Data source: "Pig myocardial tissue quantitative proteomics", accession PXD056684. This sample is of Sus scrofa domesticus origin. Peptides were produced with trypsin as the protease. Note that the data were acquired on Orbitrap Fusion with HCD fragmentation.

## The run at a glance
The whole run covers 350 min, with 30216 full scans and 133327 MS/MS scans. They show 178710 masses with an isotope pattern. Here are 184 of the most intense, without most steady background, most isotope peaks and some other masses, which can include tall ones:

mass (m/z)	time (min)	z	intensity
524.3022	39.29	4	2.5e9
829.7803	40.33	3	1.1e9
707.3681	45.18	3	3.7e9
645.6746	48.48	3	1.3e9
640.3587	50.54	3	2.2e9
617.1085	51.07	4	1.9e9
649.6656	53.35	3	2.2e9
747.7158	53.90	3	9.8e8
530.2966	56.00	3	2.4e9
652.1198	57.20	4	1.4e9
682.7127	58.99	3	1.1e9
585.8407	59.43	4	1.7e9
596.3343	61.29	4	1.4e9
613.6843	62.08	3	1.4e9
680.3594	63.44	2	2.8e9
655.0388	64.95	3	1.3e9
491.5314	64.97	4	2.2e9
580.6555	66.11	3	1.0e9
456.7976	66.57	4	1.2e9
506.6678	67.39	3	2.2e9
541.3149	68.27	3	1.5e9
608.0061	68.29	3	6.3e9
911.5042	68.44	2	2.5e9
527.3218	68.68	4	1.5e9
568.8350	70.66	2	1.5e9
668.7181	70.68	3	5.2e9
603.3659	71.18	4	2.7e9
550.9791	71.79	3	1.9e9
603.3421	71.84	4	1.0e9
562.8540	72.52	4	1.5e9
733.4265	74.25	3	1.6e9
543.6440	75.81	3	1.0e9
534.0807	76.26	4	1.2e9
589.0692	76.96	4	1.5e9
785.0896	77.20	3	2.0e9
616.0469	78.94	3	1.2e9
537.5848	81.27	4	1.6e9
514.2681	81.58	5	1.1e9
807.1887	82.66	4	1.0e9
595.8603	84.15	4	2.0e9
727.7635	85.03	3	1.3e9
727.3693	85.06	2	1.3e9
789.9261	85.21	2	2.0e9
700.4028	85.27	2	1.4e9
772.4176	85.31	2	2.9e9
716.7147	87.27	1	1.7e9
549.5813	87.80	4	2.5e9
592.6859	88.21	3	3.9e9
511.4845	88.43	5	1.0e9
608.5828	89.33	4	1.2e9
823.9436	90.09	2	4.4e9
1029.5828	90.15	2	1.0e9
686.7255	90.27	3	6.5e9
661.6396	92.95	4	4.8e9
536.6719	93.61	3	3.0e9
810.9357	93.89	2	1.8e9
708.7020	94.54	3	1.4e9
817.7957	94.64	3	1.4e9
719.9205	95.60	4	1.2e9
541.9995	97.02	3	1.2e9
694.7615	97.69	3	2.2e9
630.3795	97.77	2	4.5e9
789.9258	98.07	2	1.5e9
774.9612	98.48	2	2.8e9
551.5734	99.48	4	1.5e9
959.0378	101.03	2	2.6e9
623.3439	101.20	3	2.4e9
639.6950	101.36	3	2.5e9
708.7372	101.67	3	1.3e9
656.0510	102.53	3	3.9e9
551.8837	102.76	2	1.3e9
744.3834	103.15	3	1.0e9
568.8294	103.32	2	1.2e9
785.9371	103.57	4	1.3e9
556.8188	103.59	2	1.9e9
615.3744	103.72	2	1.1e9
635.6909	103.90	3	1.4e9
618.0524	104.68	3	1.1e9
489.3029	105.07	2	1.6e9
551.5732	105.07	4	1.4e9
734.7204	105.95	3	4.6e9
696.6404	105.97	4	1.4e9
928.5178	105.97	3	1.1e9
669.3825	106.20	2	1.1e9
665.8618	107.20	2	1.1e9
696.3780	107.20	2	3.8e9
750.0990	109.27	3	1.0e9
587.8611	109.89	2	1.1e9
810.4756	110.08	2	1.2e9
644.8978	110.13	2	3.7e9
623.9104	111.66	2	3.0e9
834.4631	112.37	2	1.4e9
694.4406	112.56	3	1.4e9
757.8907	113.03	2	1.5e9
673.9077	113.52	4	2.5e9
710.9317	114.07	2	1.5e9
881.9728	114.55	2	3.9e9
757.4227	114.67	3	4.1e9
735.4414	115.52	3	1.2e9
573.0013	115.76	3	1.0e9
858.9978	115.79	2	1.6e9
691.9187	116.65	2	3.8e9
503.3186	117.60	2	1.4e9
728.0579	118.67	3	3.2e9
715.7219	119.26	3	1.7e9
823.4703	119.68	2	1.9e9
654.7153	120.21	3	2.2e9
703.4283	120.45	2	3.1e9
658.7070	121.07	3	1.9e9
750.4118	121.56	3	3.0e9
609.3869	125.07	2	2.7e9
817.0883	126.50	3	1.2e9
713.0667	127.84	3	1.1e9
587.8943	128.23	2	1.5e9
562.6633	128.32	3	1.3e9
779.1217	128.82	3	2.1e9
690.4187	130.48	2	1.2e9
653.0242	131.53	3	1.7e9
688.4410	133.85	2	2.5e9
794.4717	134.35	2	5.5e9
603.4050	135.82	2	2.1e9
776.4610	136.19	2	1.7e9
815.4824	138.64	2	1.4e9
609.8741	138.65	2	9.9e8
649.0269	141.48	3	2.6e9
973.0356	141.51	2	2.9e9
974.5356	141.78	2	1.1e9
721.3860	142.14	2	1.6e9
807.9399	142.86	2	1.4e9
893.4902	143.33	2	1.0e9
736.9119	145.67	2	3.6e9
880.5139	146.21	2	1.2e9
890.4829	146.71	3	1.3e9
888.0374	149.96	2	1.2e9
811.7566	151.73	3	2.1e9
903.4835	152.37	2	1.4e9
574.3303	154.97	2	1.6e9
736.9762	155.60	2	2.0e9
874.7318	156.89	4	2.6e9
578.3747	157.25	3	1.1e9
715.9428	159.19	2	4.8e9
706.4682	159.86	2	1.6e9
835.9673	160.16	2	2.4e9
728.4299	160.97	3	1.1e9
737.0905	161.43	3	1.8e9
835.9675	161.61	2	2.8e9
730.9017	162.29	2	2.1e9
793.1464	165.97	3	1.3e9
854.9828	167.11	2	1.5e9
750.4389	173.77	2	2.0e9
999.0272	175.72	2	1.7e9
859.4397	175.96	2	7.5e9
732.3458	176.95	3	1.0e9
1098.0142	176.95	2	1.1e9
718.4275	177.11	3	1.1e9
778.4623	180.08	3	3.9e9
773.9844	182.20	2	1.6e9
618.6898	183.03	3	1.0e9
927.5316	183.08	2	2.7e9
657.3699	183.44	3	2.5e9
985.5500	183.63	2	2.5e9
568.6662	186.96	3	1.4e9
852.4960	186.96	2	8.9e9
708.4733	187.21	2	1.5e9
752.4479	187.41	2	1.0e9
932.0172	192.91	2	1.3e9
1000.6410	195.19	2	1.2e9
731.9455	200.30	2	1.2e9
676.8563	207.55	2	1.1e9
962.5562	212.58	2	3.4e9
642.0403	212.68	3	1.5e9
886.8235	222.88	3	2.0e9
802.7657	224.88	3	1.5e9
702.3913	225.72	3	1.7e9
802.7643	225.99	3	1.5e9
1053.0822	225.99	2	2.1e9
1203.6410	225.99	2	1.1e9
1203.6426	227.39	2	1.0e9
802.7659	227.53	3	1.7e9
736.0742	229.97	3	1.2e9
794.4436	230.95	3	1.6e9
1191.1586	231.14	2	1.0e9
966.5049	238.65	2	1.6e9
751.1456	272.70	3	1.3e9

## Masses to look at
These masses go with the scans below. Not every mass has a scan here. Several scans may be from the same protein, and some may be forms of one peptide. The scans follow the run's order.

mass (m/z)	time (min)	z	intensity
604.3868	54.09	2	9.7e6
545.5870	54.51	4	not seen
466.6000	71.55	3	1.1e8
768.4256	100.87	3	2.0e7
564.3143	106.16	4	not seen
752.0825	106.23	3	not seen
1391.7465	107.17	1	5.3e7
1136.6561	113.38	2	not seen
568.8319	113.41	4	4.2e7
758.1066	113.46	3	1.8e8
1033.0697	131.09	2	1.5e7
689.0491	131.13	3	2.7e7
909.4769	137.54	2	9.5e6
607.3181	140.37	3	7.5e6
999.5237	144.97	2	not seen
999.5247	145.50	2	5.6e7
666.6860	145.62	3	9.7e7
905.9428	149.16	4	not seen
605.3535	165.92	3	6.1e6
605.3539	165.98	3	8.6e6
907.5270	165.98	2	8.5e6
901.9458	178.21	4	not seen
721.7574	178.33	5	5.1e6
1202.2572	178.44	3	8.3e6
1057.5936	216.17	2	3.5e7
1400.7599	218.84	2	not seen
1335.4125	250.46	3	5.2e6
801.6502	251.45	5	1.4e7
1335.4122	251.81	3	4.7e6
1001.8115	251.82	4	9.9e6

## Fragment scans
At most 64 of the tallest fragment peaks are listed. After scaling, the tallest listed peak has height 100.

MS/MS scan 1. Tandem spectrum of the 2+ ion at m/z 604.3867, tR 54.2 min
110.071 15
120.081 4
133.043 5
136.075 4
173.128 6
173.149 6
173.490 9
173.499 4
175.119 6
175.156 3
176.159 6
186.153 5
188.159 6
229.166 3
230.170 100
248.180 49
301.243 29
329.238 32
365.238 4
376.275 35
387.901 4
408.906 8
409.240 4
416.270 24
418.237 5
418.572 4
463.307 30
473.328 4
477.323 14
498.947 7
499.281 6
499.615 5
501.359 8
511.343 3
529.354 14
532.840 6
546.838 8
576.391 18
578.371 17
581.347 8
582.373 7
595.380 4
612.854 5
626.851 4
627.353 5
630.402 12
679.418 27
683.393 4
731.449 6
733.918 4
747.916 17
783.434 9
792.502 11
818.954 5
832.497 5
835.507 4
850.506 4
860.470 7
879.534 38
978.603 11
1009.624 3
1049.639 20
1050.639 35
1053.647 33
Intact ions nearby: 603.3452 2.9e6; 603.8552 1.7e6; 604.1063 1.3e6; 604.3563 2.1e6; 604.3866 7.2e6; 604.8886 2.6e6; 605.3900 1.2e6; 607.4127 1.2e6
Leading candidate: (tmt)-VSITTTK(tmt) (99%)
Source protein: Titin (A0A8D1CN76)
Annotated peaks: 230.17 = cleaved tag, 301.24 = a1, 329.24 = b1, 376.28 = y1, 416.27 = b2, 477.32 = y2, 501.36 = a3, 511.34 = b3-H2O, 529.35 = b3, 578.37 = y3, 595.38 = prec-H2O(2+), 630.40 = b4, 679.42 = y4, 731.45 = b5, 792.50 = y5, 832.50 = b6, 879.53 = y6

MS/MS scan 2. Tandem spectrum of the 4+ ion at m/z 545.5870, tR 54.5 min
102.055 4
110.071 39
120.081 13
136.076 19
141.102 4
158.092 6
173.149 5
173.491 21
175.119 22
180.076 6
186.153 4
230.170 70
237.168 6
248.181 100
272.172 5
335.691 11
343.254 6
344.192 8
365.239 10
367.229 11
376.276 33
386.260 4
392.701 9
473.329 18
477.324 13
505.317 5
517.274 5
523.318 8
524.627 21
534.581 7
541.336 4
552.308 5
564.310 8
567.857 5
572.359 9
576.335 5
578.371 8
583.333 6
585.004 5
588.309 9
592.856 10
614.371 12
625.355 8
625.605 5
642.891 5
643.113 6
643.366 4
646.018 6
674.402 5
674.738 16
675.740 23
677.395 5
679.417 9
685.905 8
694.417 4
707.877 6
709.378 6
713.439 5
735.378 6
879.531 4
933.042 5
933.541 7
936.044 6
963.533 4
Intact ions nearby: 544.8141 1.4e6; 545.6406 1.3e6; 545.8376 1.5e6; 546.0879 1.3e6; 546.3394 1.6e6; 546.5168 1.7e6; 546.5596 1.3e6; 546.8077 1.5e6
Relative to scan 1, this peptide measures about 971.56 Da heavier. The peaks in common include that scan's y1, y2, y3, y4 and y6.
Leading candidate: (tmt)-LK(tmt)ETDRVSITTTK(tmt) (99%)
Source protein: Titin (A0A8D1CN76)
Annotated peaks: 102.06 = immonium E, 230.17 = cleaved tag, 343.25 = b1, 376.28 = y1, 477.32 = y2, 523.32 = b5(2+), 541.34 = prec-NH3(4+), 567.86 = y8(2+), 578.37 = y3, 592.86 = b6-NH3(2+), 679.42 = y4, 685.91 = b8-NH3(2+), 694.42 = b8(2+), 879.53 = y6

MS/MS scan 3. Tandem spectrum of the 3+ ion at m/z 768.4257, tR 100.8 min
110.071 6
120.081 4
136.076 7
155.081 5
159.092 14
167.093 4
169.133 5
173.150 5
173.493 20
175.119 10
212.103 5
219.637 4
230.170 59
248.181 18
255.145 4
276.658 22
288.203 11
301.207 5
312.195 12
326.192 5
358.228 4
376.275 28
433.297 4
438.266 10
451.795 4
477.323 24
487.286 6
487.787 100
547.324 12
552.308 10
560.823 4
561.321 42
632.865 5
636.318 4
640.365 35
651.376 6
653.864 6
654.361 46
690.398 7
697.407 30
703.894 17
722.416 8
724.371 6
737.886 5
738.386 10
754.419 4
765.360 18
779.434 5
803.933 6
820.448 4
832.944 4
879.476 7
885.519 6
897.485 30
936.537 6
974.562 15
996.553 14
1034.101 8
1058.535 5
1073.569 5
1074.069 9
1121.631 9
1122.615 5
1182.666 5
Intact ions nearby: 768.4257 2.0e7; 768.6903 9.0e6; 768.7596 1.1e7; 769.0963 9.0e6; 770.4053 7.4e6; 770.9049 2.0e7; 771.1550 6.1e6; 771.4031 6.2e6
Leading candidate: (tmt)-QK(tmt)GSDFWVEAGYTK(tmt) (99%)
Source protein: Titin (A0A8D1CN76)
Annotated peaks: 120.08 = immonium F, 136.08 = immonium Y, 159.09 = immonium W, 230.17 = cleaved tag, 358.23 = b1, 376.28 = y1, 477.32 = y2, 487.79 = b5(2+), 561.32 = b6(2+), 654.36 = b7(2+), 697.41 = y4, 703.89 = b8(2+), 803.93 = b10(2+), 879.48 = y6-H2O, 897.49 = y6, 974.56 = b5, 996.55 = y7, 1121.63 = b6

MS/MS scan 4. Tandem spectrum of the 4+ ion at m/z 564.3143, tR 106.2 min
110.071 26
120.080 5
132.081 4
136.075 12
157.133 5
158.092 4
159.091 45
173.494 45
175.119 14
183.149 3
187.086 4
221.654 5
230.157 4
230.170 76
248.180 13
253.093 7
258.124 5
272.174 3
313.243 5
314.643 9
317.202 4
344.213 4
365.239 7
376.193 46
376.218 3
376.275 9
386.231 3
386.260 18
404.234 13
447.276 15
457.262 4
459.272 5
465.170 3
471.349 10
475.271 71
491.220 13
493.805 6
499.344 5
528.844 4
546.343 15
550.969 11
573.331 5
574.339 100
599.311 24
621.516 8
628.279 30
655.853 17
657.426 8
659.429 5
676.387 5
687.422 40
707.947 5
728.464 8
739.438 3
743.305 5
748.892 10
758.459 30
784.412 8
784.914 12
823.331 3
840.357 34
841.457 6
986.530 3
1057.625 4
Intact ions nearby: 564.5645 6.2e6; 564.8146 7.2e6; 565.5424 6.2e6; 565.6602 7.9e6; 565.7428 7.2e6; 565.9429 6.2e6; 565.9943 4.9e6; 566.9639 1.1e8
Leading candidate: (tmt)-SSAVLAWLK(tmt)PDHDGGSR (99%)
Source protein: Titin (A0A8D1CN76)
Annotated peaks: 110.07 = immonium H, 158.09 = y1-NH3, 159.09 = immonium W, 175.12 = y1, 230.17 = cleaved tag, 253.09 = int(DH), 258.12 = int(AW), 314.64 = y6(2+), 317.20 = b1, 376.19 = y4, 404.23 = b2, 447.28 = a3, 457.26 = b3-H2O, 465.17 = int(PDHD), 471.35 = int(LK(tmt)), 475.27 = b3, 491.22 = y5, 546.34 = a4, 574.34 = b4, 599.31 = y9(2+), 628.28 = y6, 655.85 = y10(2+), 657.43 = int(WLK(tmt)), 659.43 = a5, 687.42 = b5, 707.95 = b9(2+), 728.46 = int(AWLK(tmt)), 743.31 = y7, 748.89 = y11(2+), 758.46 = b6, 784.41 = y12(2+), 784.91 = y12(2+) 13C, 823.33 = y8-NH3, 840.36 = y8, 1057.63 = b8

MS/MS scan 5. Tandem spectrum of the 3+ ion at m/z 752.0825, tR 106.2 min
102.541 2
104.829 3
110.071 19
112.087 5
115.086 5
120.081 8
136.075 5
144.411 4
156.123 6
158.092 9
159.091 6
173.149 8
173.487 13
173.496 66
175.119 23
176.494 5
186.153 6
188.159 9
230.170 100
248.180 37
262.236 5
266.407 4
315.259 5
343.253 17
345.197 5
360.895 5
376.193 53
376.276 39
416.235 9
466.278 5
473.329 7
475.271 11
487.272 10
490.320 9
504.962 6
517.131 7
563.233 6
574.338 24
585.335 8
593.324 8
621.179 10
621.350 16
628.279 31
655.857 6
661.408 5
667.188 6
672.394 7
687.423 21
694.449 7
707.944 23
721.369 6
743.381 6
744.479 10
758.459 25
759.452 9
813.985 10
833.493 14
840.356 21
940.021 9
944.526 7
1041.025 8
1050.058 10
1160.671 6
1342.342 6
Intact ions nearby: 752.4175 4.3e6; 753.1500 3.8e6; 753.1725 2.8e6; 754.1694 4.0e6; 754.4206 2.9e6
Same neutral mass as scan 4, at another charge and at about the same time. Shared peaks include scan 4's b5, b6, b9(2+), y1, y4, y6, y8 and y10(2+).
Leading candidate: (tmt)-SSAVLAWLK(tmt)PDHDGGSR (99%)
Source protein: Titin (A0A8D1CN76)
Annotated peaks: 110.07 = immonium H, 112.09 = immonium R-NH3, 158.09 = y1-NH3, 159.09 = immonium W, 175.12 = y1, 230.17 = cleaved tag, 376.19 = y4, 475.27 = b3, 574.34 = b4, 628.28 = y6, 655.86 = y10(2+), 687.42 = b5, 707.94 = b9(2+), 758.46 = b6, 813.99 = b11(2+), 840.36 = y8, 940.02 = b13(2+)

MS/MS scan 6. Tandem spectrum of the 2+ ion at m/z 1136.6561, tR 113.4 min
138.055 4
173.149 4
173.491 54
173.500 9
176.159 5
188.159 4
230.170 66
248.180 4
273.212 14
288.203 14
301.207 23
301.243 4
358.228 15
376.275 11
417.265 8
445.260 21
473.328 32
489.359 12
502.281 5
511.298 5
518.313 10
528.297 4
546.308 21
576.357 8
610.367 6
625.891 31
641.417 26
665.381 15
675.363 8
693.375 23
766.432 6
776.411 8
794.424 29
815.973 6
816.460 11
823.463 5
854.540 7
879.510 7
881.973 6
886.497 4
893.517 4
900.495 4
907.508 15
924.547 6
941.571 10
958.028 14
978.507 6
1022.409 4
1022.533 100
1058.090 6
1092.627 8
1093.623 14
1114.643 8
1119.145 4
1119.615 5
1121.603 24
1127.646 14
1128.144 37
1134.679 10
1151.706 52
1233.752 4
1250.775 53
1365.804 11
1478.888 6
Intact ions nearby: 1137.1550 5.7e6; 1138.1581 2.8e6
Leading candidate: (tmt)-AGSTFTIDVPISGRPAPK(tmt) (99%)
Source protein: Titin (A0A8D1CN76)
Annotated peaks: 230.17 = cleaved tag, 273.21 = a1, 301.21 = b1, 358.23 = b2, 376.28 = y1, 417.27 = a3, 445.26 = b3, 473.33 = y2, 511.30 = int(PISGR), 518.31 = a4, 528.30 = b4-H2O, 546.31 = b4, 576.36 = y9(2+), 625.89 = y10(2+), 641.42 = y4, 665.38 = a5, 675.36 = b5-H2O, 693.38 = b5, 766.43 = a6, 776.41 = b6-H2O, 794.42 = b6, 854.54 = y6, 879.51 = a7, 900.50 = b16(2+), 907.51 = b7, 924.55 = y7-NH3, 941.57 = y7, 1022.53 = b8, 1121.60 = b9, 1127.65 = prec-H2O(2+), 1128.14 = prec-NH3(2+), 1134.68 = y9-NH3, 1151.71 = y9, 1233.75 = y10-NH3, 1250.78 = y10, 1365.80 = y11, 1478.89 = y12

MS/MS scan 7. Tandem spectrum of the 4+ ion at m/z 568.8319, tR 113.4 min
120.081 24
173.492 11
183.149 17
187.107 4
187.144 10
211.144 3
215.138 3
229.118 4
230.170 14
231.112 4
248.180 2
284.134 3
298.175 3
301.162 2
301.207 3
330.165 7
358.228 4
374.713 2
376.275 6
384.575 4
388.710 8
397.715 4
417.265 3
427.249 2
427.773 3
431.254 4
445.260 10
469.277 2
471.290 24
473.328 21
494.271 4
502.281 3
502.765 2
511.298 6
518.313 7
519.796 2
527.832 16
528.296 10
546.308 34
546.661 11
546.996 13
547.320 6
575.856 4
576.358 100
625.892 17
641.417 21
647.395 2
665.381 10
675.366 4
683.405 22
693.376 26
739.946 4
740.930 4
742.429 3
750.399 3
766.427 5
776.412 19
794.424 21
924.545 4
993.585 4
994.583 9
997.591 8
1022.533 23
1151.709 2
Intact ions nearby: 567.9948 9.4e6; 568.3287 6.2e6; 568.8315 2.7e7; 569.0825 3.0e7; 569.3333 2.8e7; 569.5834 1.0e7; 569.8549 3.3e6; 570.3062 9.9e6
The same neutral mass as scan 6, at another charge and at about the same time. Shared peaks include that scan's b6, b8, y1, y2, y4, y9, y9(2+) and y10(2+).
Leading candidate: (tmt)-AGSTFTIDVPISGRPAPK(tmt) (99%)
Source protein: Titin (A0A8D1CN76)
Annotated peaks: 120.08 = immonium F, 183.15 = int(PI-CO), 187.14 = int(TI-CO), 211.14 = int(PI), 215.14 = int(TI), 229.12 = int(ID), 230.17 = cleaved tag, 298.18 = int(PIS), 301.16 = int(SGR), 301.21 = b1, 330.17 = int(TID), 358.23 = b2, 376.28 = y1, 384.58 = y9(3+), 417.27 = a3, 427.25 = b3-H2O, 427.77 = y6(2+), 445.26 = b3, 471.29 = y7(2+), 473.33 = y2, 511.30 = int(PISGR), 518.31 = a4, 527.83 = y8(2+), 528.30 = b4-H2O, 546.31 = b4, 576.36 = y9(2+), 625.89 = y10(2+), 641.42 = y4, 665.38 = a5, 675.37 = b5-H2O, 683.41 = y11(2+), 693.38 = b5, 739.95 = y12(2+), 766.43 = a6, 776.41 = b6-H2O, 794.42 = b6, 924.55 = y7-NH3, 1022.53 = b8, 1151.71 = y9

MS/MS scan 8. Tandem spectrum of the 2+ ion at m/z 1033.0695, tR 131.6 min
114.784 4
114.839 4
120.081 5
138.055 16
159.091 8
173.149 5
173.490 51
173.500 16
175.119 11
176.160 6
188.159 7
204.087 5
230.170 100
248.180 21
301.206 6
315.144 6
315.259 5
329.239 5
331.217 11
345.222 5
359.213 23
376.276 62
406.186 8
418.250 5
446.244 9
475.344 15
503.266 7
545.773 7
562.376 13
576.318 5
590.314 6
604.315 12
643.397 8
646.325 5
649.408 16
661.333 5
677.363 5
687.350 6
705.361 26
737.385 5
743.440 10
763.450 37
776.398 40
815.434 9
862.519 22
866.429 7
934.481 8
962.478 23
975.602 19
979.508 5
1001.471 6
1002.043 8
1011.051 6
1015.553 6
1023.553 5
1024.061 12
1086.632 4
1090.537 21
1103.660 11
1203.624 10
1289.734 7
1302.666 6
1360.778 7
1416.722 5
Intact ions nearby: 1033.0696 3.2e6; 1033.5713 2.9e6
Leading candidate: (tmt)-ESGTTAWQLVNSSVK(tmt) (99%)
Source protein: Titin (A0A8D1CN76)
Annotated peaks: 159.09 = immonium W, 230.17 = cleaved tag, 315.14 = int(WQ), 331.22 = a1, 359.21 = b1, 376.28 = y1, 418.25 = a2, 446.24 = b2, 475.34 = y2, 503.27 = b3, 562.38 = y3, 576.32 = a4, 604.32 = b4, 649.41 = y4, 677.36 = a5, 687.35 = b5-H2O, 705.36 = b5, 763.45 = y5, 776.40 = b6, 862.52 = y6, 934.48 = a7, 962.48 = b7, 975.60 = y7, 1024.06 = prec-H2O(2+), 1086.63 = y8-NH3, 1090.54 = b8, 1103.66 = y8, 1203.62 = b9, 1289.73 = y9, 1360.78 = y10, 1416.72 = b11

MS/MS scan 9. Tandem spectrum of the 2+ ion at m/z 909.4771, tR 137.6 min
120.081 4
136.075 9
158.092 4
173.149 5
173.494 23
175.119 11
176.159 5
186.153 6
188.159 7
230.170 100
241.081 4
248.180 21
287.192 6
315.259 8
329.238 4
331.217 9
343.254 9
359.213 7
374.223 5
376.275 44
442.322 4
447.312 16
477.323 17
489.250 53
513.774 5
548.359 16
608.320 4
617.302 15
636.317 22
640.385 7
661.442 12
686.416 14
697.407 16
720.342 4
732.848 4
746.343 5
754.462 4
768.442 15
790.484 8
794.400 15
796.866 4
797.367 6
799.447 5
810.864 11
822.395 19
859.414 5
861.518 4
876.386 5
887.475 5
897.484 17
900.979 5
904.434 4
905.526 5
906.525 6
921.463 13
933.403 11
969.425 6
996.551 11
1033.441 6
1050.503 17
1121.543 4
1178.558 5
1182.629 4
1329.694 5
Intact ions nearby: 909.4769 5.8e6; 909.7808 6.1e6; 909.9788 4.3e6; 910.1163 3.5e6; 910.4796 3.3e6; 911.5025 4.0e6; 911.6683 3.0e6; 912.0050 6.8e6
Compared with scan 3, the neutral mass is about 485.32 Da lighter. The peaks in common include that scan's y1, y2, y4, y6 and y7. Shifted by that mass: that scan's b5 to 489.25 (b3 here), b6 to 636.32 (b4 here).
Leading candidate: (tmt)-GSDFWVEAGYTK(tmt) (99%)
Source protein: Titin (A0A8D1CN76)
Annotated peaks: 120.08 = immonium F, 136.08 = immonium Y, 230.17 = cleaved tag, 287.19 = b1, 374.22 = b2, 376.28 = y1, 477.32 = y2, 489.25 = b3, 608.32 = a4, 636.32 = b4, 640.39 = y3, 697.41 = y4, 768.44 = y5, 794.40 = a5, 822.40 = b5, 897.48 = y6, 921.46 = b6, 996.55 = y7, 1050.50 = b7, 1121.54 = b8, 1178.56 = b9, 1182.63 = y8, 1329.69 = y9
Probably mixed in: (tmt)-EMTERLEDEEEMNAELTAK(tmt), 3+, precursor 909.45. Ions: 447.31 = y2, 548.36 = y3, 661.44 = y4, 720.34 = b4, 790.48 = y5, 861.52 = y6

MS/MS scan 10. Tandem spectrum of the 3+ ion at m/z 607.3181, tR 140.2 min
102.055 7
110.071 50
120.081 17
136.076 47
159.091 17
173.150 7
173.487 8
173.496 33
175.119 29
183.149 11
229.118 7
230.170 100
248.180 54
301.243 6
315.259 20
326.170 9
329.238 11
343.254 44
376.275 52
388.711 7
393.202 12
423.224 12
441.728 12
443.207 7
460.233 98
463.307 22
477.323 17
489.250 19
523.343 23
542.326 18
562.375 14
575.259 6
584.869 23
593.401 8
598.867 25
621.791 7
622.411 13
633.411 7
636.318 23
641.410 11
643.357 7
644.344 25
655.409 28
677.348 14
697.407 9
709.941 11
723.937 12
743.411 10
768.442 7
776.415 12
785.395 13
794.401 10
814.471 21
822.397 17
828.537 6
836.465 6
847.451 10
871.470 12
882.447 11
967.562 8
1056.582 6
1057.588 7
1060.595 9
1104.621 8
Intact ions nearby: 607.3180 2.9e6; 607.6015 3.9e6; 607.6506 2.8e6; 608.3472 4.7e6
Leading candidate: (tmt)-GSDFWVEAGYTK(tmt) as its M+2 isotope (90%)
Source protein: Titin (A0A8D1CN76)
Annotated peaks: 102.06 = immonium E, 120.08 = immonium F, 136.08 = immonium Y, 159.09 = immonium W, 230.17 = cleaved tag, 376.28 = y1, 477.32 = y2, 489.25 = b3, 636.32 = b4, 697.41 = y4, 768.44 = y5, 794.40 = a5, 822.40 = b5

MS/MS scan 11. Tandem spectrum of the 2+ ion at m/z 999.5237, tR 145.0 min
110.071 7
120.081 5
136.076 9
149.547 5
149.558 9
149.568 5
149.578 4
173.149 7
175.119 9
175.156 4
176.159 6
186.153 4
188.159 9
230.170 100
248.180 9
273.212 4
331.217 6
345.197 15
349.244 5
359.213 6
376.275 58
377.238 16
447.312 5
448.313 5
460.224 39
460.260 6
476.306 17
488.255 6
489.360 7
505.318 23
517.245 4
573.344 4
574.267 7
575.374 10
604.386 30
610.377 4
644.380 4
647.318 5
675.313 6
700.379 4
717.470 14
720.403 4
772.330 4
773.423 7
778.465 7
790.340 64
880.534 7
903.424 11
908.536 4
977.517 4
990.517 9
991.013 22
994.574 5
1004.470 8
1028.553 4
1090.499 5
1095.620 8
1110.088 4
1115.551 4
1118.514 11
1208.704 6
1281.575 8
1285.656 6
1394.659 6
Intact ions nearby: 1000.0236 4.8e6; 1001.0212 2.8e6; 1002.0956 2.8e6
Leading candidate: (tmt)-DDGGTDITNYIVEK(tmt) (99%)
Source protein: Titin (A0A8D1CN76)
Annotated peaks: 136.08 = immonium Y, 230.17 = cleaved tag, 345.20 = b1, 376.28 = y1, 460.22 = b2, 505.32 = y2, 517.25 = b3, 574.27 = b4, 604.39 = y3, 647.32 = a5, 675.31 = b5, 717.47 = y4, 772.33 = b6-H2O, 790.34 = b6, 880.53 = y5, 903.42 = b7, 990.52 = prec-H2O(2+), 991.01 = prec-NH3(2+), 994.57 = y6, 1004.47 = b8, 1095.62 = y7, 1118.51 = b9, 1208.70 = y8, 1281.58 = b10, 1394.66 = b11

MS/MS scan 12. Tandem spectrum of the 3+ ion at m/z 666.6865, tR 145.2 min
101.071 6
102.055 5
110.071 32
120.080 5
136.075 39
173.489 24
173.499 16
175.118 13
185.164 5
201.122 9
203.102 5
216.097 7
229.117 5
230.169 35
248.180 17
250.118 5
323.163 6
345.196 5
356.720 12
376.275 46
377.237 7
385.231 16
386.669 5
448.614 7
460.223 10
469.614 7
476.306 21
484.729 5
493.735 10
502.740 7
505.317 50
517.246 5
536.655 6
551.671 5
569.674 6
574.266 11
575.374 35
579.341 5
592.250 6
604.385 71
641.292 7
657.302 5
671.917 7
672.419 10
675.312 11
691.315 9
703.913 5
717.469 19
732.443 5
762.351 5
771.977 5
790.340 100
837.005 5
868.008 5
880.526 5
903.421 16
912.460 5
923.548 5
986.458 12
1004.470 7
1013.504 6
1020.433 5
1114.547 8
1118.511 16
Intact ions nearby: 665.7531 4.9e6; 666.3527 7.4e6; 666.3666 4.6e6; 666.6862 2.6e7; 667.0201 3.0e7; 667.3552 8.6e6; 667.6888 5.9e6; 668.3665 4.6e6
The same neutral mass as scan 11, in a different charge state and at about the same time. Recurring here: that scan's b7, b8, b9, y1, y2, y3, y4 and y5.
Leading candidate: (tmt)-DDGGTDITNYIVEK(tmt) (99%)
Source protein: Titin (A0A8D1CN76)
Annotated peaks: 102.06 = immonium E, 136.08 = immonium Y, 201.12 = int(DI-CO), 216.10 = int(TN), 229.12 = int(DI), 230.17 = cleaved tag, 345.20 = b1, 376.28 = y1, 460.22 = b2, 505.32 = y2, 517.25 = b3, 574.27 = b4, 604.39 = y3, 657.30 = b5-H2O, 675.31 = b5, 717.47 = y4, 790.34 = b6, 880.53 = y5, 903.42 = b7, 986.46 = b8-H2O, 1004.47 = b8, 1118.51 = b9
Probably mixed in: (tmt)-FVVHGLTTGEQYIFR, 3+, precursor 666.03. Ions: 175.12 = y1, 476.31 = b2, 575.37 = b3, 912.46 = y7, 1013.50 = y8, 1114.55 = y9

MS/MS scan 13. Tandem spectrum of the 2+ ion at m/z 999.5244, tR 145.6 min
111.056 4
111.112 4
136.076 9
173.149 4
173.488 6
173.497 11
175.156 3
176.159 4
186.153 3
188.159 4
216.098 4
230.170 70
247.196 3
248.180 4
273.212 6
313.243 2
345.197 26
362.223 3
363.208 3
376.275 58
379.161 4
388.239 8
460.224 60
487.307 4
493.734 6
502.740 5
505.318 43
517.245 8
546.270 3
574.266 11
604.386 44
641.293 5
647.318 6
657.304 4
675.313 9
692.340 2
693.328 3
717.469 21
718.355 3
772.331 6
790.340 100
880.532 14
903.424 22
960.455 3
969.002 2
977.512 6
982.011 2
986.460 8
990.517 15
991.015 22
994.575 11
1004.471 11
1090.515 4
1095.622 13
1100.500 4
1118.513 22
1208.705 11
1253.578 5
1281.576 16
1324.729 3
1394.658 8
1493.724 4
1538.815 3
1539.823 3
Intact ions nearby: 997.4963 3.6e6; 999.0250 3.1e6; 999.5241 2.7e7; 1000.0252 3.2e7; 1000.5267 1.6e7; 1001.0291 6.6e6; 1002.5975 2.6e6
Same precursor as scan 11. The peaks in common include that scan's y1, y2, y3, y4, y5, y6, y7 and y8.
Leading candidate: (tmt)-DDGGTDITNYIVEK(tmt) (99%)
Source protein: Titin (A0A8D1CN76)
Annotated peaks: 136.08 = immonium Y, 216.10 = int(TN), 230.17 = cleaved tag, 345.20 = b1, 376.28 = y1, 379.16 = int(TNY), 460.22 = b2, 487.31 = y2-H2O, 505.32 = y2, 517.25 = b3, 546.27 = a4, 574.27 = b4, 604.39 = y3, 647.32 = a5, 657.30 = b5-H2O, 675.31 = b5, 717.47 = y4, 772.33 = b6-H2O, 790.34 = b6, 880.53 = y5, 903.42 = b7, 986.46 = b8-H2O, 990.52 = prec-H2O(2+), 991.02 = prec-NH3(2+), 994.58 = y6, 1004.47 = b8, 1090.52 = a9, 1095.62 = y7, 1100.50 = b9-H2O, 1118.51 = b9, 1208.71 = y8, 1253.58 = a10, 1281.58 = b10, 1394.66 = b11, 1493.72 = b12, 1538.82 = y12, 1539.82 = y12 13C

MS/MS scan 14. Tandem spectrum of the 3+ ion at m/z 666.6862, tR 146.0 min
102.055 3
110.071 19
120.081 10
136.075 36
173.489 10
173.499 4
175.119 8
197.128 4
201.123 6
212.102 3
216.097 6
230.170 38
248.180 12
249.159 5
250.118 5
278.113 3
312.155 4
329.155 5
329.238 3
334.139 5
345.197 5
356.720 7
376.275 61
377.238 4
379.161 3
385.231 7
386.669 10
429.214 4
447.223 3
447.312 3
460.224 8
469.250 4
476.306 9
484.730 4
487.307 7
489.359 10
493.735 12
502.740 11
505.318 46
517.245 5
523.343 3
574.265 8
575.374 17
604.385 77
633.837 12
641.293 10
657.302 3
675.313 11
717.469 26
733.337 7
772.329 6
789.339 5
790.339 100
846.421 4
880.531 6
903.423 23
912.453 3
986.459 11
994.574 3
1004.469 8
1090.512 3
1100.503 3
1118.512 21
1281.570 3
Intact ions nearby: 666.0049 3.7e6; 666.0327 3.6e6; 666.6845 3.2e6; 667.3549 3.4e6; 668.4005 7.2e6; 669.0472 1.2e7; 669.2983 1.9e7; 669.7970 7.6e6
Same precursor as scan 12. Recurring here: that scan's b7, b8, b9, y1, y2, y3, y4 and y5.
Leading candidate: (tmt)-DDGGTDITNYIVEK(tmt) (99%)
Source protein: Titin (A0A8D1CN76)
Annotated peaks: 102.06 = immonium E, 136.08 = immonium Y, 216.10 = int(TN), 230.17 = cleaved tag, 250.12 = int(NY-CO), 278.11 = int(NY), 345.20 = b1, 376.28 = y1, 379.16 = int(TNY), 460.22 = b2, 487.31 = y2-H2O, 505.32 = y2, 517.25 = b3, 574.27 = b4, 604.39 = y3, 657.30 = b5-H2O, 675.31 = b5, 717.47 = y4, 772.33 = b6-H2O, 790.34 = b6, 880.53 = y5, 903.42 = b7, 986.46 = b8-H2O, 994.57 = y6, 1004.47 = b8, 1090.51 = a9, 1100.50 = b9-H2O, 1118.51 = b9, 1281.57 = b10

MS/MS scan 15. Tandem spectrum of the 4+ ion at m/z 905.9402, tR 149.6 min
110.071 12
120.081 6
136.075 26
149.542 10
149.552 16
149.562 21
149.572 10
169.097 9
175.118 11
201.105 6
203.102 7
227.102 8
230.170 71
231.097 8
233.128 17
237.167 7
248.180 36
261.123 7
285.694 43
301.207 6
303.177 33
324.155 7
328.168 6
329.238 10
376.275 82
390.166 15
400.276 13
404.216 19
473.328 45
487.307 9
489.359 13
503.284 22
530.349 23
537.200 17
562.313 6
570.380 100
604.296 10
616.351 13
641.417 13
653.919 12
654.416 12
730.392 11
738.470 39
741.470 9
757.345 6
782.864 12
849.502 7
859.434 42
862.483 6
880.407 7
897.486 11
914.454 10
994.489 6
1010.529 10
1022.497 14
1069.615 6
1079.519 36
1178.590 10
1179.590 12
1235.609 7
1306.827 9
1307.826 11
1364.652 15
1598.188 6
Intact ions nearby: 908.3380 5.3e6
Leading candidate: (tmt)-VSAENEYGVGEPYEMPEPM(ox)VATEQPAPPK(tmt) (60%); else (tmt)-VSAENEYGVGEPYEM(ox)PEPMVATEQPAPPK(tmt) (40%)
The peaks do not settle the modification site.
Source protein: Titin (A0A8D1CN76)
Annotated peaks for the leading candidate: 136.08 = immonium Y, 169.10 = int(PA), 203.10 = int(TE-CO), 227.10 = int(EP), 230.17 = cleaved tag, 231.10 = int(TE), 233.13 = int(PY-CO), 237.17 = y2(2+), 261.12 = int(PY), 285.69 = y3(2+), 324.16 = int(PEP), 329.24 = b1, 376.28 = y1, 390.17 = int(EPY), 473.33 = y2, 487.31 = b3, 570.38 = y3, 616.35 = b4, 641.42 = y4, 730.39 = b5, 738.47 = y5, 849.50 = y6-NH3, 859.43 = b6, 1022.50 = b7, 1079.52 = b8, 1178.59 = b9, 1179.59 = b9 13C, 1235.61 = b10, 1364.65 = b11

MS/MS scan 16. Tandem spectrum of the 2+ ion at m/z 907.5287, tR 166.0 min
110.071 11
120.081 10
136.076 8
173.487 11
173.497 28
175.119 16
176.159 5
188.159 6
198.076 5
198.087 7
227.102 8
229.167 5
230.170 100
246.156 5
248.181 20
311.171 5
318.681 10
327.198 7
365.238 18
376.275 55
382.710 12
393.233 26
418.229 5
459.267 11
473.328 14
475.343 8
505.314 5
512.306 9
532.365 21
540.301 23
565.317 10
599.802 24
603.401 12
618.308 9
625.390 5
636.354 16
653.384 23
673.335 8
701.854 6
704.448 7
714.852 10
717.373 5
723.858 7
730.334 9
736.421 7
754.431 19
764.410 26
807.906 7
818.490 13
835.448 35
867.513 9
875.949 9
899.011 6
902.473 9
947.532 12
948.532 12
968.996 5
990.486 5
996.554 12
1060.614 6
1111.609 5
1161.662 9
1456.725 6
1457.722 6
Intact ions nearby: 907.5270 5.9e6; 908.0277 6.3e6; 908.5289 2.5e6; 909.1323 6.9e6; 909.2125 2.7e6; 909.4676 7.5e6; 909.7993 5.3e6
Leading candidate: (tmt)-YFLTLENTAGVK(tmt) (99%)
Source protein: Titin (A0A8D1CN76)
Annotated peaks: 120.08 = immonium F, 136.08 = immonium Y, 230.17 = cleaved tag, 365.24 = a1, 376.28 = y1, 393.23 = b1, 475.34 = y2, 512.31 = a2, 532.37 = y3, 540.30 = b2, 603.40 = y4, 625.39 = a3, 653.38 = b3, 704.45 = y5, 736.42 = b4-H2O, 754.43 = b4, 818.49 = y6, 867.51 = b5, 899.01 = prec-NH3(2+), 947.53 = y7, 948.53 = y7 13C, 996.55 = b6, 1060.61 = y8, 1161.66 = y9

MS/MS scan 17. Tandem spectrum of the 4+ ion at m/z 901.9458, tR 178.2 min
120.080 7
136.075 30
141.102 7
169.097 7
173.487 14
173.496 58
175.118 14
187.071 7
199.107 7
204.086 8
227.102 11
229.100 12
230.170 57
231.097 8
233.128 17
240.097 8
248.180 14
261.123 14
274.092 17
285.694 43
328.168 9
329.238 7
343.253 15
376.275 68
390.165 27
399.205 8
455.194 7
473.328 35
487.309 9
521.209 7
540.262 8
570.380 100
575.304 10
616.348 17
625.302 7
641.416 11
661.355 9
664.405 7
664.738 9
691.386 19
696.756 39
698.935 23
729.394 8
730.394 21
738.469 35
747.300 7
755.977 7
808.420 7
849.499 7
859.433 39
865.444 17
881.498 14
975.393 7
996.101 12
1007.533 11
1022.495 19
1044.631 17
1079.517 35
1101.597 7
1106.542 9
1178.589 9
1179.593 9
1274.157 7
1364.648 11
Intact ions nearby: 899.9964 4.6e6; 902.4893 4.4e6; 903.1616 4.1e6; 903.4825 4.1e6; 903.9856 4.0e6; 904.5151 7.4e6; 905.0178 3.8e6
Leading candidate: (tmt)-VSAENEYGVGEPYEMPEPMVATEQPAPPK(tmt) (99%)
Source protein: Titin (A0A8D1CN76)
Annotated peaks: 136.08 = immonium Y, 141.10 = int(PA-CO), 169.10 = int(PA), 187.07 = int(GE), 199.11 = int(EP-CO), 227.10 = int(EP), 229.10 = int(MP), 230.17 = cleaved tag, 231.10 = int(TE), 233.13 = int(PY-CO), 261.12 = int(PY), 285.69 = y3(2+), 328.17 = int(PMV), 329.24 = b1, 376.28 = y1, 390.17 = int(EPY), 399.21 = int(PMVA), 455.19 = int(MPEP), 473.33 = y2, 487.31 = b3, 570.38 = y3, 616.35 = b4, 625.30 = int(PEPMVA), 641.42 = y4, 730.39 = b5, 738.47 = y5, 747.30 = int(PYEMPE), 849.50 = y6-NH3, 859.43 = b6, 1022.50 = b7, 1079.52 = b8, 1178.59 = b9, 1179.59 = b9 13C, 1364.65 = b11

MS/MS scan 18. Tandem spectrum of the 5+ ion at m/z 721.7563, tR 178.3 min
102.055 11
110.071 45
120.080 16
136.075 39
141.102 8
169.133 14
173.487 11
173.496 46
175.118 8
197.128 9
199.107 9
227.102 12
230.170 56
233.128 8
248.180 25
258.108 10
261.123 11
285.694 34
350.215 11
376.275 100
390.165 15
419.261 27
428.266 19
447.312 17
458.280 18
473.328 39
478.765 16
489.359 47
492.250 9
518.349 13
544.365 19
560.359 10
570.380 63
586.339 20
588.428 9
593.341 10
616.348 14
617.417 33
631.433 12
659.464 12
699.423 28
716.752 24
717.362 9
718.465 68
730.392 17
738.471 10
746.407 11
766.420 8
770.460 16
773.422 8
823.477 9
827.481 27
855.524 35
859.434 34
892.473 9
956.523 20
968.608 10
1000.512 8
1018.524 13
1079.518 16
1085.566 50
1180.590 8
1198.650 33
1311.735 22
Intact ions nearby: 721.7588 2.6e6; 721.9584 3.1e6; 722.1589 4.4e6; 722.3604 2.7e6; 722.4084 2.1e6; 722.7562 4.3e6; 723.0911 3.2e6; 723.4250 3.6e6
The same neutral mass as scan 17, in a different charge state and at about the same time. The peaks in common include that scan's b5, b6, b8, y1, y2, y3, y3(2+) and y5.
Leading candidate: (tmt)-VSAENEYGVGEPYEMPEPMVATEQPAPPK(tmt) (90%)
Source protein: Titin (A0A8D1CN76)
Annotated peaks: 102.06 = immonium E, 136.08 = immonium Y, 230.17 = cleaved tag, 285.69 = y3(2+), 376.28 = y1, 390.17 = int(EPY), 473.33 = y2, 570.38 = y3, 616.35 = b4, 730.39 = b5, 738.47 = y5, 859.43 = b6, 1079.52 = b8

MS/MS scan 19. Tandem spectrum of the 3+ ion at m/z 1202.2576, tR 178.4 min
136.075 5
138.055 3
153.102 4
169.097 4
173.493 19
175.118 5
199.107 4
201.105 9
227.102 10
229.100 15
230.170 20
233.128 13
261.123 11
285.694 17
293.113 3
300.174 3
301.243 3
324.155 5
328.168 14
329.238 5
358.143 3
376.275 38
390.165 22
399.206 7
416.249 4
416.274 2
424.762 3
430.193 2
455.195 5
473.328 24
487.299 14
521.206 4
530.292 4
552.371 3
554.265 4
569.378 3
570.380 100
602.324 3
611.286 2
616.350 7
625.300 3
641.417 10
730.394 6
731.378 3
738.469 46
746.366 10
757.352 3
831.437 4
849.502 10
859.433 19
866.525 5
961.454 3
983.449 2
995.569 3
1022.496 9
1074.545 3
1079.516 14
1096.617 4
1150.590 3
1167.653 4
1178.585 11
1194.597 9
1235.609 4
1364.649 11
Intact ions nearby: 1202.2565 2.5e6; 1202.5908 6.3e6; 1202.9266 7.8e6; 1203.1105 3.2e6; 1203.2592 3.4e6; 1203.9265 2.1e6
The same neutral mass as scan 17, at another charge and at about the same time. Shared peaks include scan 17's b9, b11, y1, y2, y3, y3(2+), y4 and y5.
Leading candidate: (tmt)-VSAENEYGVGEPYEMPEPMVATEQPAPPK(tmt) (99%)
Source protein: Titin (A0A8D1CN76)
Annotated peaks: 136.08 = immonium Y, 169.10 = int(PA), 199.11 = int(EP-CO), 201.11 = int(MP-CO), 227.10 = int(EP), 229.10 = int(MP), 230.17 = cleaved tag, 233.13 = int(PY-CO), 261.12 = int(PY), 285.69 = y3(2+), 293.11 = int(EY), 301.24 = a1, 324.16 = int(PEP), 328.17 = int(PMV), 329.24 = b1, 358.14 = int(EMP), 376.28 = y1, 390.17 = int(EPY), 399.21 = int(PMVA), 416.27 = b2, 430.19 = int(ATEQ), 455.20 = int(MPEP), 473.33 = y2, 521.21 = int(PYEM), 552.37 = y3-H2O, 554.27 = int(PEPMV), 570.38 = y3, 616.35 = b4, 625.30 = int(PEPMVA), 641.42 = y4, 730.39 = b5, 738.47 = y5, 831.44 = a6, 849.50 = y6-NH3, 859.43 = b6, 866.53 = y6, 995.57 = y7, 1022.50 = b7, 1079.52 = b8, 1096.62 = y8, 1150.59 = a9, 1167.65 = y9, 1178.59 = b9, 1235.61 = b10, 1364.65 = b11
Probably mixed in: (tmt)-WNTDNTLGTEITVEDQLAR, 2+, precursor 1203.11. Ions: 175.12 = y1, 487.30 = y4, 530.29 = b2, 602.32 = y5, 746.37 = b4, 961.45 = b6, 1074.55 = b7

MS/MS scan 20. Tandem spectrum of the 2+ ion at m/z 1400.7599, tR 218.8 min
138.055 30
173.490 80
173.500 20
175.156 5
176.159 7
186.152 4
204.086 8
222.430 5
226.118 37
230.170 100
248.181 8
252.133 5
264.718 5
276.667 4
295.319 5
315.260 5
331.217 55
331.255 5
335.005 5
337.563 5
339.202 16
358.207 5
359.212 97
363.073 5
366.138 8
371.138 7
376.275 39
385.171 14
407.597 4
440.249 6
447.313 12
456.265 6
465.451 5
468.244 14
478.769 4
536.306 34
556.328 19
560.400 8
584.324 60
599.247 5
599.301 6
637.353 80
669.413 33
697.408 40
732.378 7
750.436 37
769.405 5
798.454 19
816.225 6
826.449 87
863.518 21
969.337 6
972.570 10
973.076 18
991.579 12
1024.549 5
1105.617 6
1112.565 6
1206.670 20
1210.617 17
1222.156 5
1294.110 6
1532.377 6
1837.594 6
Leading candidate: (tmt)-EPQIEPTADLTGITNQLITC(cam)K(tmt) (99%)
Source protein: Titin (A0A8D1CN76)
Annotated peaks: 226.12 = int(PQ), 230.17 = cleaved tag, 331.22 = a1, 339.20 = int(PQI), 359.21 = b1, 376.28 = y1, 385.17 = int(PTAD), 456.27 = b2, 468.24 = int(PQIE), 536.31 = y2, 556.33 = a3, 584.32 = b3, 599.30 = int(PTADLT), 637.35 = y3, 669.41 = a4, 697.41 = b4, 750.44 = y4, 798.45 = a5, 826.45 = b5, 863.52 = y5, 991.58 = y6, 1024.55 = b7, 1105.62 = y7, 1206.67 = y8, 1210.62 = b9

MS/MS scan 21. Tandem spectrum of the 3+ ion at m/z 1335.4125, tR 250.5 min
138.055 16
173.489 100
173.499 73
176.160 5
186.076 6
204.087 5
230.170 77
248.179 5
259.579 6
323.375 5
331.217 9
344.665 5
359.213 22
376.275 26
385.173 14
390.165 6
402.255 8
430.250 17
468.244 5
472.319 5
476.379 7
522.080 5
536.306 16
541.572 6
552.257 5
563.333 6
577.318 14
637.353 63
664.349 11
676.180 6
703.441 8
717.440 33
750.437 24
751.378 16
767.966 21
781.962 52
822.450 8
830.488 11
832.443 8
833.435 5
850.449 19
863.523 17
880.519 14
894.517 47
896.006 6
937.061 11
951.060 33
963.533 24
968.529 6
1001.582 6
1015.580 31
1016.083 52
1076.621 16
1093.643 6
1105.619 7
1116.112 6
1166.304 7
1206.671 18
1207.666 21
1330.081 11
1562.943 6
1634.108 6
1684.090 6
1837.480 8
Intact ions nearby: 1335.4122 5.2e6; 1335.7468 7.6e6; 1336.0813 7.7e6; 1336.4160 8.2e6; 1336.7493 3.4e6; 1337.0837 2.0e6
Relative to scan 20, this peptide measures about 1203.71 Da heavier. Shared peaks include scan 20's b1, y1, y2, y3, y4, y5, y7 and y8.
Leading candidate: (tmt)-EAFSSVIIK(tmt)EPQIEPTADLTGITNQLITC(cam)K(tmt) (99%)
Source protein: Titin (A0A8D1CN76)
Annotated peaks: 230.17 = cleaved tag, 331.22 = a1, 359.21 = b1, 376.28 = y1, 385.17 = int(PTAD), 402.26 = a2, 430.25 = b2, 468.24 = int(EPQI), 536.31 = y2, 577.32 = b3, 637.35 = y3, 664.35 = b4, 717.44 = b9(2+), 750.44 = y4, 751.38 = b5, 781.96 = b10(2+), 822.45 = a6, 830.49 = b11(2+), 832.44 = b6-H2O, 850.45 = b6, 863.52 = y5, 894.52 = b12(2+), 951.06 = b13(2+), 963.53 = b7, 1015.58 = b14(2+), 1016.08 = b14(2+) 13C, 1076.62 = b8, 1105.62 = y7, 1206.67 = y8, 1207.67 = b18(2+)

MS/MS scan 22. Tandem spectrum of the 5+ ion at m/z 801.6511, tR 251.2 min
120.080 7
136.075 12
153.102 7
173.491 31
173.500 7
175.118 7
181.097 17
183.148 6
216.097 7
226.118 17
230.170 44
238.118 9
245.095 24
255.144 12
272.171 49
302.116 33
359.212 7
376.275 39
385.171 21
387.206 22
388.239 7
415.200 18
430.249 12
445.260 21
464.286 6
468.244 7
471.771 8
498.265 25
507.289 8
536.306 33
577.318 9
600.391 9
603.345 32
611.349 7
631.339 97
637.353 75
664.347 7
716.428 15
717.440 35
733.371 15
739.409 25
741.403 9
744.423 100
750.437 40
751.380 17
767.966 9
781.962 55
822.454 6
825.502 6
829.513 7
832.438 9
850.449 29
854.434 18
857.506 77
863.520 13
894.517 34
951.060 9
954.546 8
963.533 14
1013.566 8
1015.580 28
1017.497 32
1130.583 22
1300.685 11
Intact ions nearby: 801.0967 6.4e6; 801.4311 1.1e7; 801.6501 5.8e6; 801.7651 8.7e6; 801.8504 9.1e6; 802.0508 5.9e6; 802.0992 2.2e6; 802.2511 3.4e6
The same neutral mass as scan 21, in a different charge state. The peaks in common include scan 21's b12(2+), b13(2+), b14(2+), y1, y2, y3, y4 and y5.
Leading candidate: (tmt)-EAFSSVIIK(tmt)EPQIEPTADLTGITNQLITC(cam)K(tmt) (99%)
Source protein: Titin (A0A8D1CN76)
Annotated peaks: 120.08 = immonium F, 230.17 = cleaved tag, 359.21 = b1, 376.28 = y1, 385.17 = int(PTAD), 430.25 = b2, 468.24 = int(EPQI), 536.31 = y2, 577.32 = b3, 600.39 = int(IK(tmt)E), 637.35 = y3, 664.35 = b4, 717.44 = b9(2+), 733.37 = b5-H2O, 739.41 = y11(2+), 750.44 = y4, 751.38 = b5, 781.96 = b10(2+), 822.45 = a6, 832.44 = b6-H2O, 850.45 = b6, 863.52 = y5, 894.52 = b12(2+), 951.06 = b13(2+), 963.53 = b7, 1015.58 = b14(2+)
Probably mixed in: (tmt)-SAGWIIPM(ox)GLLYDQLPEPR, 3+, precursor 801.10. Ions: 175.12 = y1, 272.17 = y2, 388.24 = b2, 445.26 = b3, 498.27 = y4, 611.35 = y5, 631.34 = b4, 744.42 = b5, 854.43 = y7, 857.51 = b6, 1017.50 = y8, 1130.58 = y9, 1300.69 = y11

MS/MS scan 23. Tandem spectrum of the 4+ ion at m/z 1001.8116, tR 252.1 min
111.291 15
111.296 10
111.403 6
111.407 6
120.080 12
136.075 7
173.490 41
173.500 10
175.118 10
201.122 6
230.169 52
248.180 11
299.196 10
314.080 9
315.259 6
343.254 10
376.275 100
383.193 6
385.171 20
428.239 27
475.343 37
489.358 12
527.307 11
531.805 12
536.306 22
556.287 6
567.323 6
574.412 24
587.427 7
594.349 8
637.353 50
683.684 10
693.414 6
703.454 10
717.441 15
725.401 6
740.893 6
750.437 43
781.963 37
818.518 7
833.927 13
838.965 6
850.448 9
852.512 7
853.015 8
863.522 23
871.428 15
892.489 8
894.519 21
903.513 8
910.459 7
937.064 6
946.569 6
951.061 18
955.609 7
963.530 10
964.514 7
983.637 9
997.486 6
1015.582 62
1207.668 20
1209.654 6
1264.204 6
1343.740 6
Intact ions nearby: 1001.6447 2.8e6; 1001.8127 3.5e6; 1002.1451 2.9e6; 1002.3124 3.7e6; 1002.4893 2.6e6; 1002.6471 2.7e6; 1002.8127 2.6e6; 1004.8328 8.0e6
Same neutral mass as scan 21, at another charge, but 2 min later. Shared peaks include that scan's b13(2+), b14(2+), b18(2+), y1, y2, y3, y4 and y5.
Leading candidate: (tmt)-EAFSSVIIK(tmt)EPQIEPTADLTGITNQLITC(cam)K(tmt) (90%)
Source protein: Titin (A0A8D1CN76)
Annotated peaks: 120.08 = immonium F, 230.17 = cleaved tag, 376.28 = y1, 385.17 = int(PTAD), 536.31 = y2, 637.35 = y3, 717.44 = b9(2+), 750.44 = y4, 781.96 = b10(2+), 850.45 = b6, 863.52 = y5, 894.52 = b12(2+), 951.06 = b13(2+), 963.53 = b7, 1015.58 = b14(2+), 1207.67 = b18(2+), 1264.20 = b19(2+)

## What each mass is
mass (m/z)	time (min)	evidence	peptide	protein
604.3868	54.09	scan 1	(tmt)-VSITTTK(tmt)	Titin (A0A8D1CN76)
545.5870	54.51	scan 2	(tmt)-LK(tmt)ETDRVSITTTK(tmt)	Titin (A0A8D1CN76)
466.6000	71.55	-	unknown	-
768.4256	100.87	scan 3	(tmt)-QK(tmt)GSDFWVEAGYTK(tmt)	Titin (A0A8D1CN76)
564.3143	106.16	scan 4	(tmt)-SSAVLAWLK(tmt)PDHDGGSR	Titin (A0A8D1CN76)
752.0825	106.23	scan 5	(tmt)-SSAVLAWLK(tmt)PDHDGGSR	Titin (A0A8D1CN76)
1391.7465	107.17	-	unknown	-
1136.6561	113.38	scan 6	(tmt)-AGSTFTIDVPISGRPAPK(tmt)	Titin (A0A8D1CN76)
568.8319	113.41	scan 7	(tmt)-AGSTFTIDVPISGRPAPK(tmt)	Titin (A0A8D1CN76)
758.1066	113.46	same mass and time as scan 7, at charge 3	(tmt)-AGSTFTIDVPISGRPAPK(tmt)	Titin (A0A8D1CN76)
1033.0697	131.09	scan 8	(tmt)-ESGTTAWQLVNSSVK(tmt)	Titin (A0A8D1CN76)
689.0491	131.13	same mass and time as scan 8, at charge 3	(tmt)-ESGTTAWQLVNSSVK(tmt)	Titin (A0A8D1CN76)
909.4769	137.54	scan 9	(tmt)-GSDFWVEAGYTK(tmt)	Titin (A0A8D1CN76)
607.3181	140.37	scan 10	(tmt)-GSDFWVEAGYTK(tmt) as its M+2 isotope	Titin (A0A8D1CN76)
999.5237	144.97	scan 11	(tmt)-DDGGTDITNYIVEK(tmt)	Titin (A0A8D1CN76)
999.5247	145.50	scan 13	(tmt)-DDGGTDITNYIVEK(tmt)	Titin (A0A8D1CN76)
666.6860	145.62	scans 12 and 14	(tmt)-DDGGTDITNYIVEK(tmt)	Titin (A0A8D1CN76)
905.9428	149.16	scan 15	(tmt)-VSAENEYGVGEPYEMPEPM(ox)VATEQPAPPK(tmt) (site uncertain)	Titin (A0A8D1CN76)
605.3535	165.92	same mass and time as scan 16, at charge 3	(tmt)-YFLTLENTAGVK(tmt)	Titin (A0A8D1CN76)
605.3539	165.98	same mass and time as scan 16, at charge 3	(tmt)-YFLTLENTAGVK(tmt)	Titin (A0A8D1CN76)
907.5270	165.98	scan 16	(tmt)-YFLTLENTAGVK(tmt)	Titin (A0A8D1CN76)
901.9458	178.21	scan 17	(tmt)-VSAENEYGVGEPYEMPEPMVATEQPAPPK(tmt)	Titin (A0A8D1CN76)
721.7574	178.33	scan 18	(tmt)-VSAENEYGVGEPYEMPEPMVATEQPAPPK(tmt)	Titin (A0A8D1CN76)
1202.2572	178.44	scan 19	(tmt)-VSAENEYGVGEPYEMPEPMVATEQPAPPK(tmt)	Titin (A0A8D1CN76)
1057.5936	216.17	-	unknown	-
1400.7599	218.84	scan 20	(tmt)-EPQIEPTADLTGITNQLITC(cam)K(tmt)	Titin (A0A8D1CN76)
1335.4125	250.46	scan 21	(tmt)-EAFSSVIIK(tmt)EPQIEPTADLTGITNQLITC(cam)K(tmt)	Titin (A0A8D1CN76)
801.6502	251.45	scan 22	(tmt)-EAFSSVIIK(tmt)EPQIEPTADLTGITNQLITC(cam)K(tmt)	Titin (A0A8D1CN76)
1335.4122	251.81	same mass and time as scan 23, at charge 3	(tmt)-EAFSSVIIK(tmt)EPQIEPTADLTGITNQLITC(cam)K(tmt)	Titin (A0A8D1CN76)
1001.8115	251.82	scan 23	(tmt)-EAFSSVIIK(tmt)EPQIEPTADLTGITNQLITC(cam)K(tmt)	Titin (A0A8D1CN76)

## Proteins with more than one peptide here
- Scans 1, 2, 3, 4, 5, 6, 7, 8, 9, 10, 11, 12, 13, 14, 15, 16, 17, 18, 19, 20, 21, 22 and 23: 12 peptides of Titin (A0A8D1CN76). These scans cover residues 22119-22147, 22157-22173, 22183-22196, 22228-22275, 22285-22297, 22315-22326, 22364-22377 and 22379-22393 of its 27023 residues.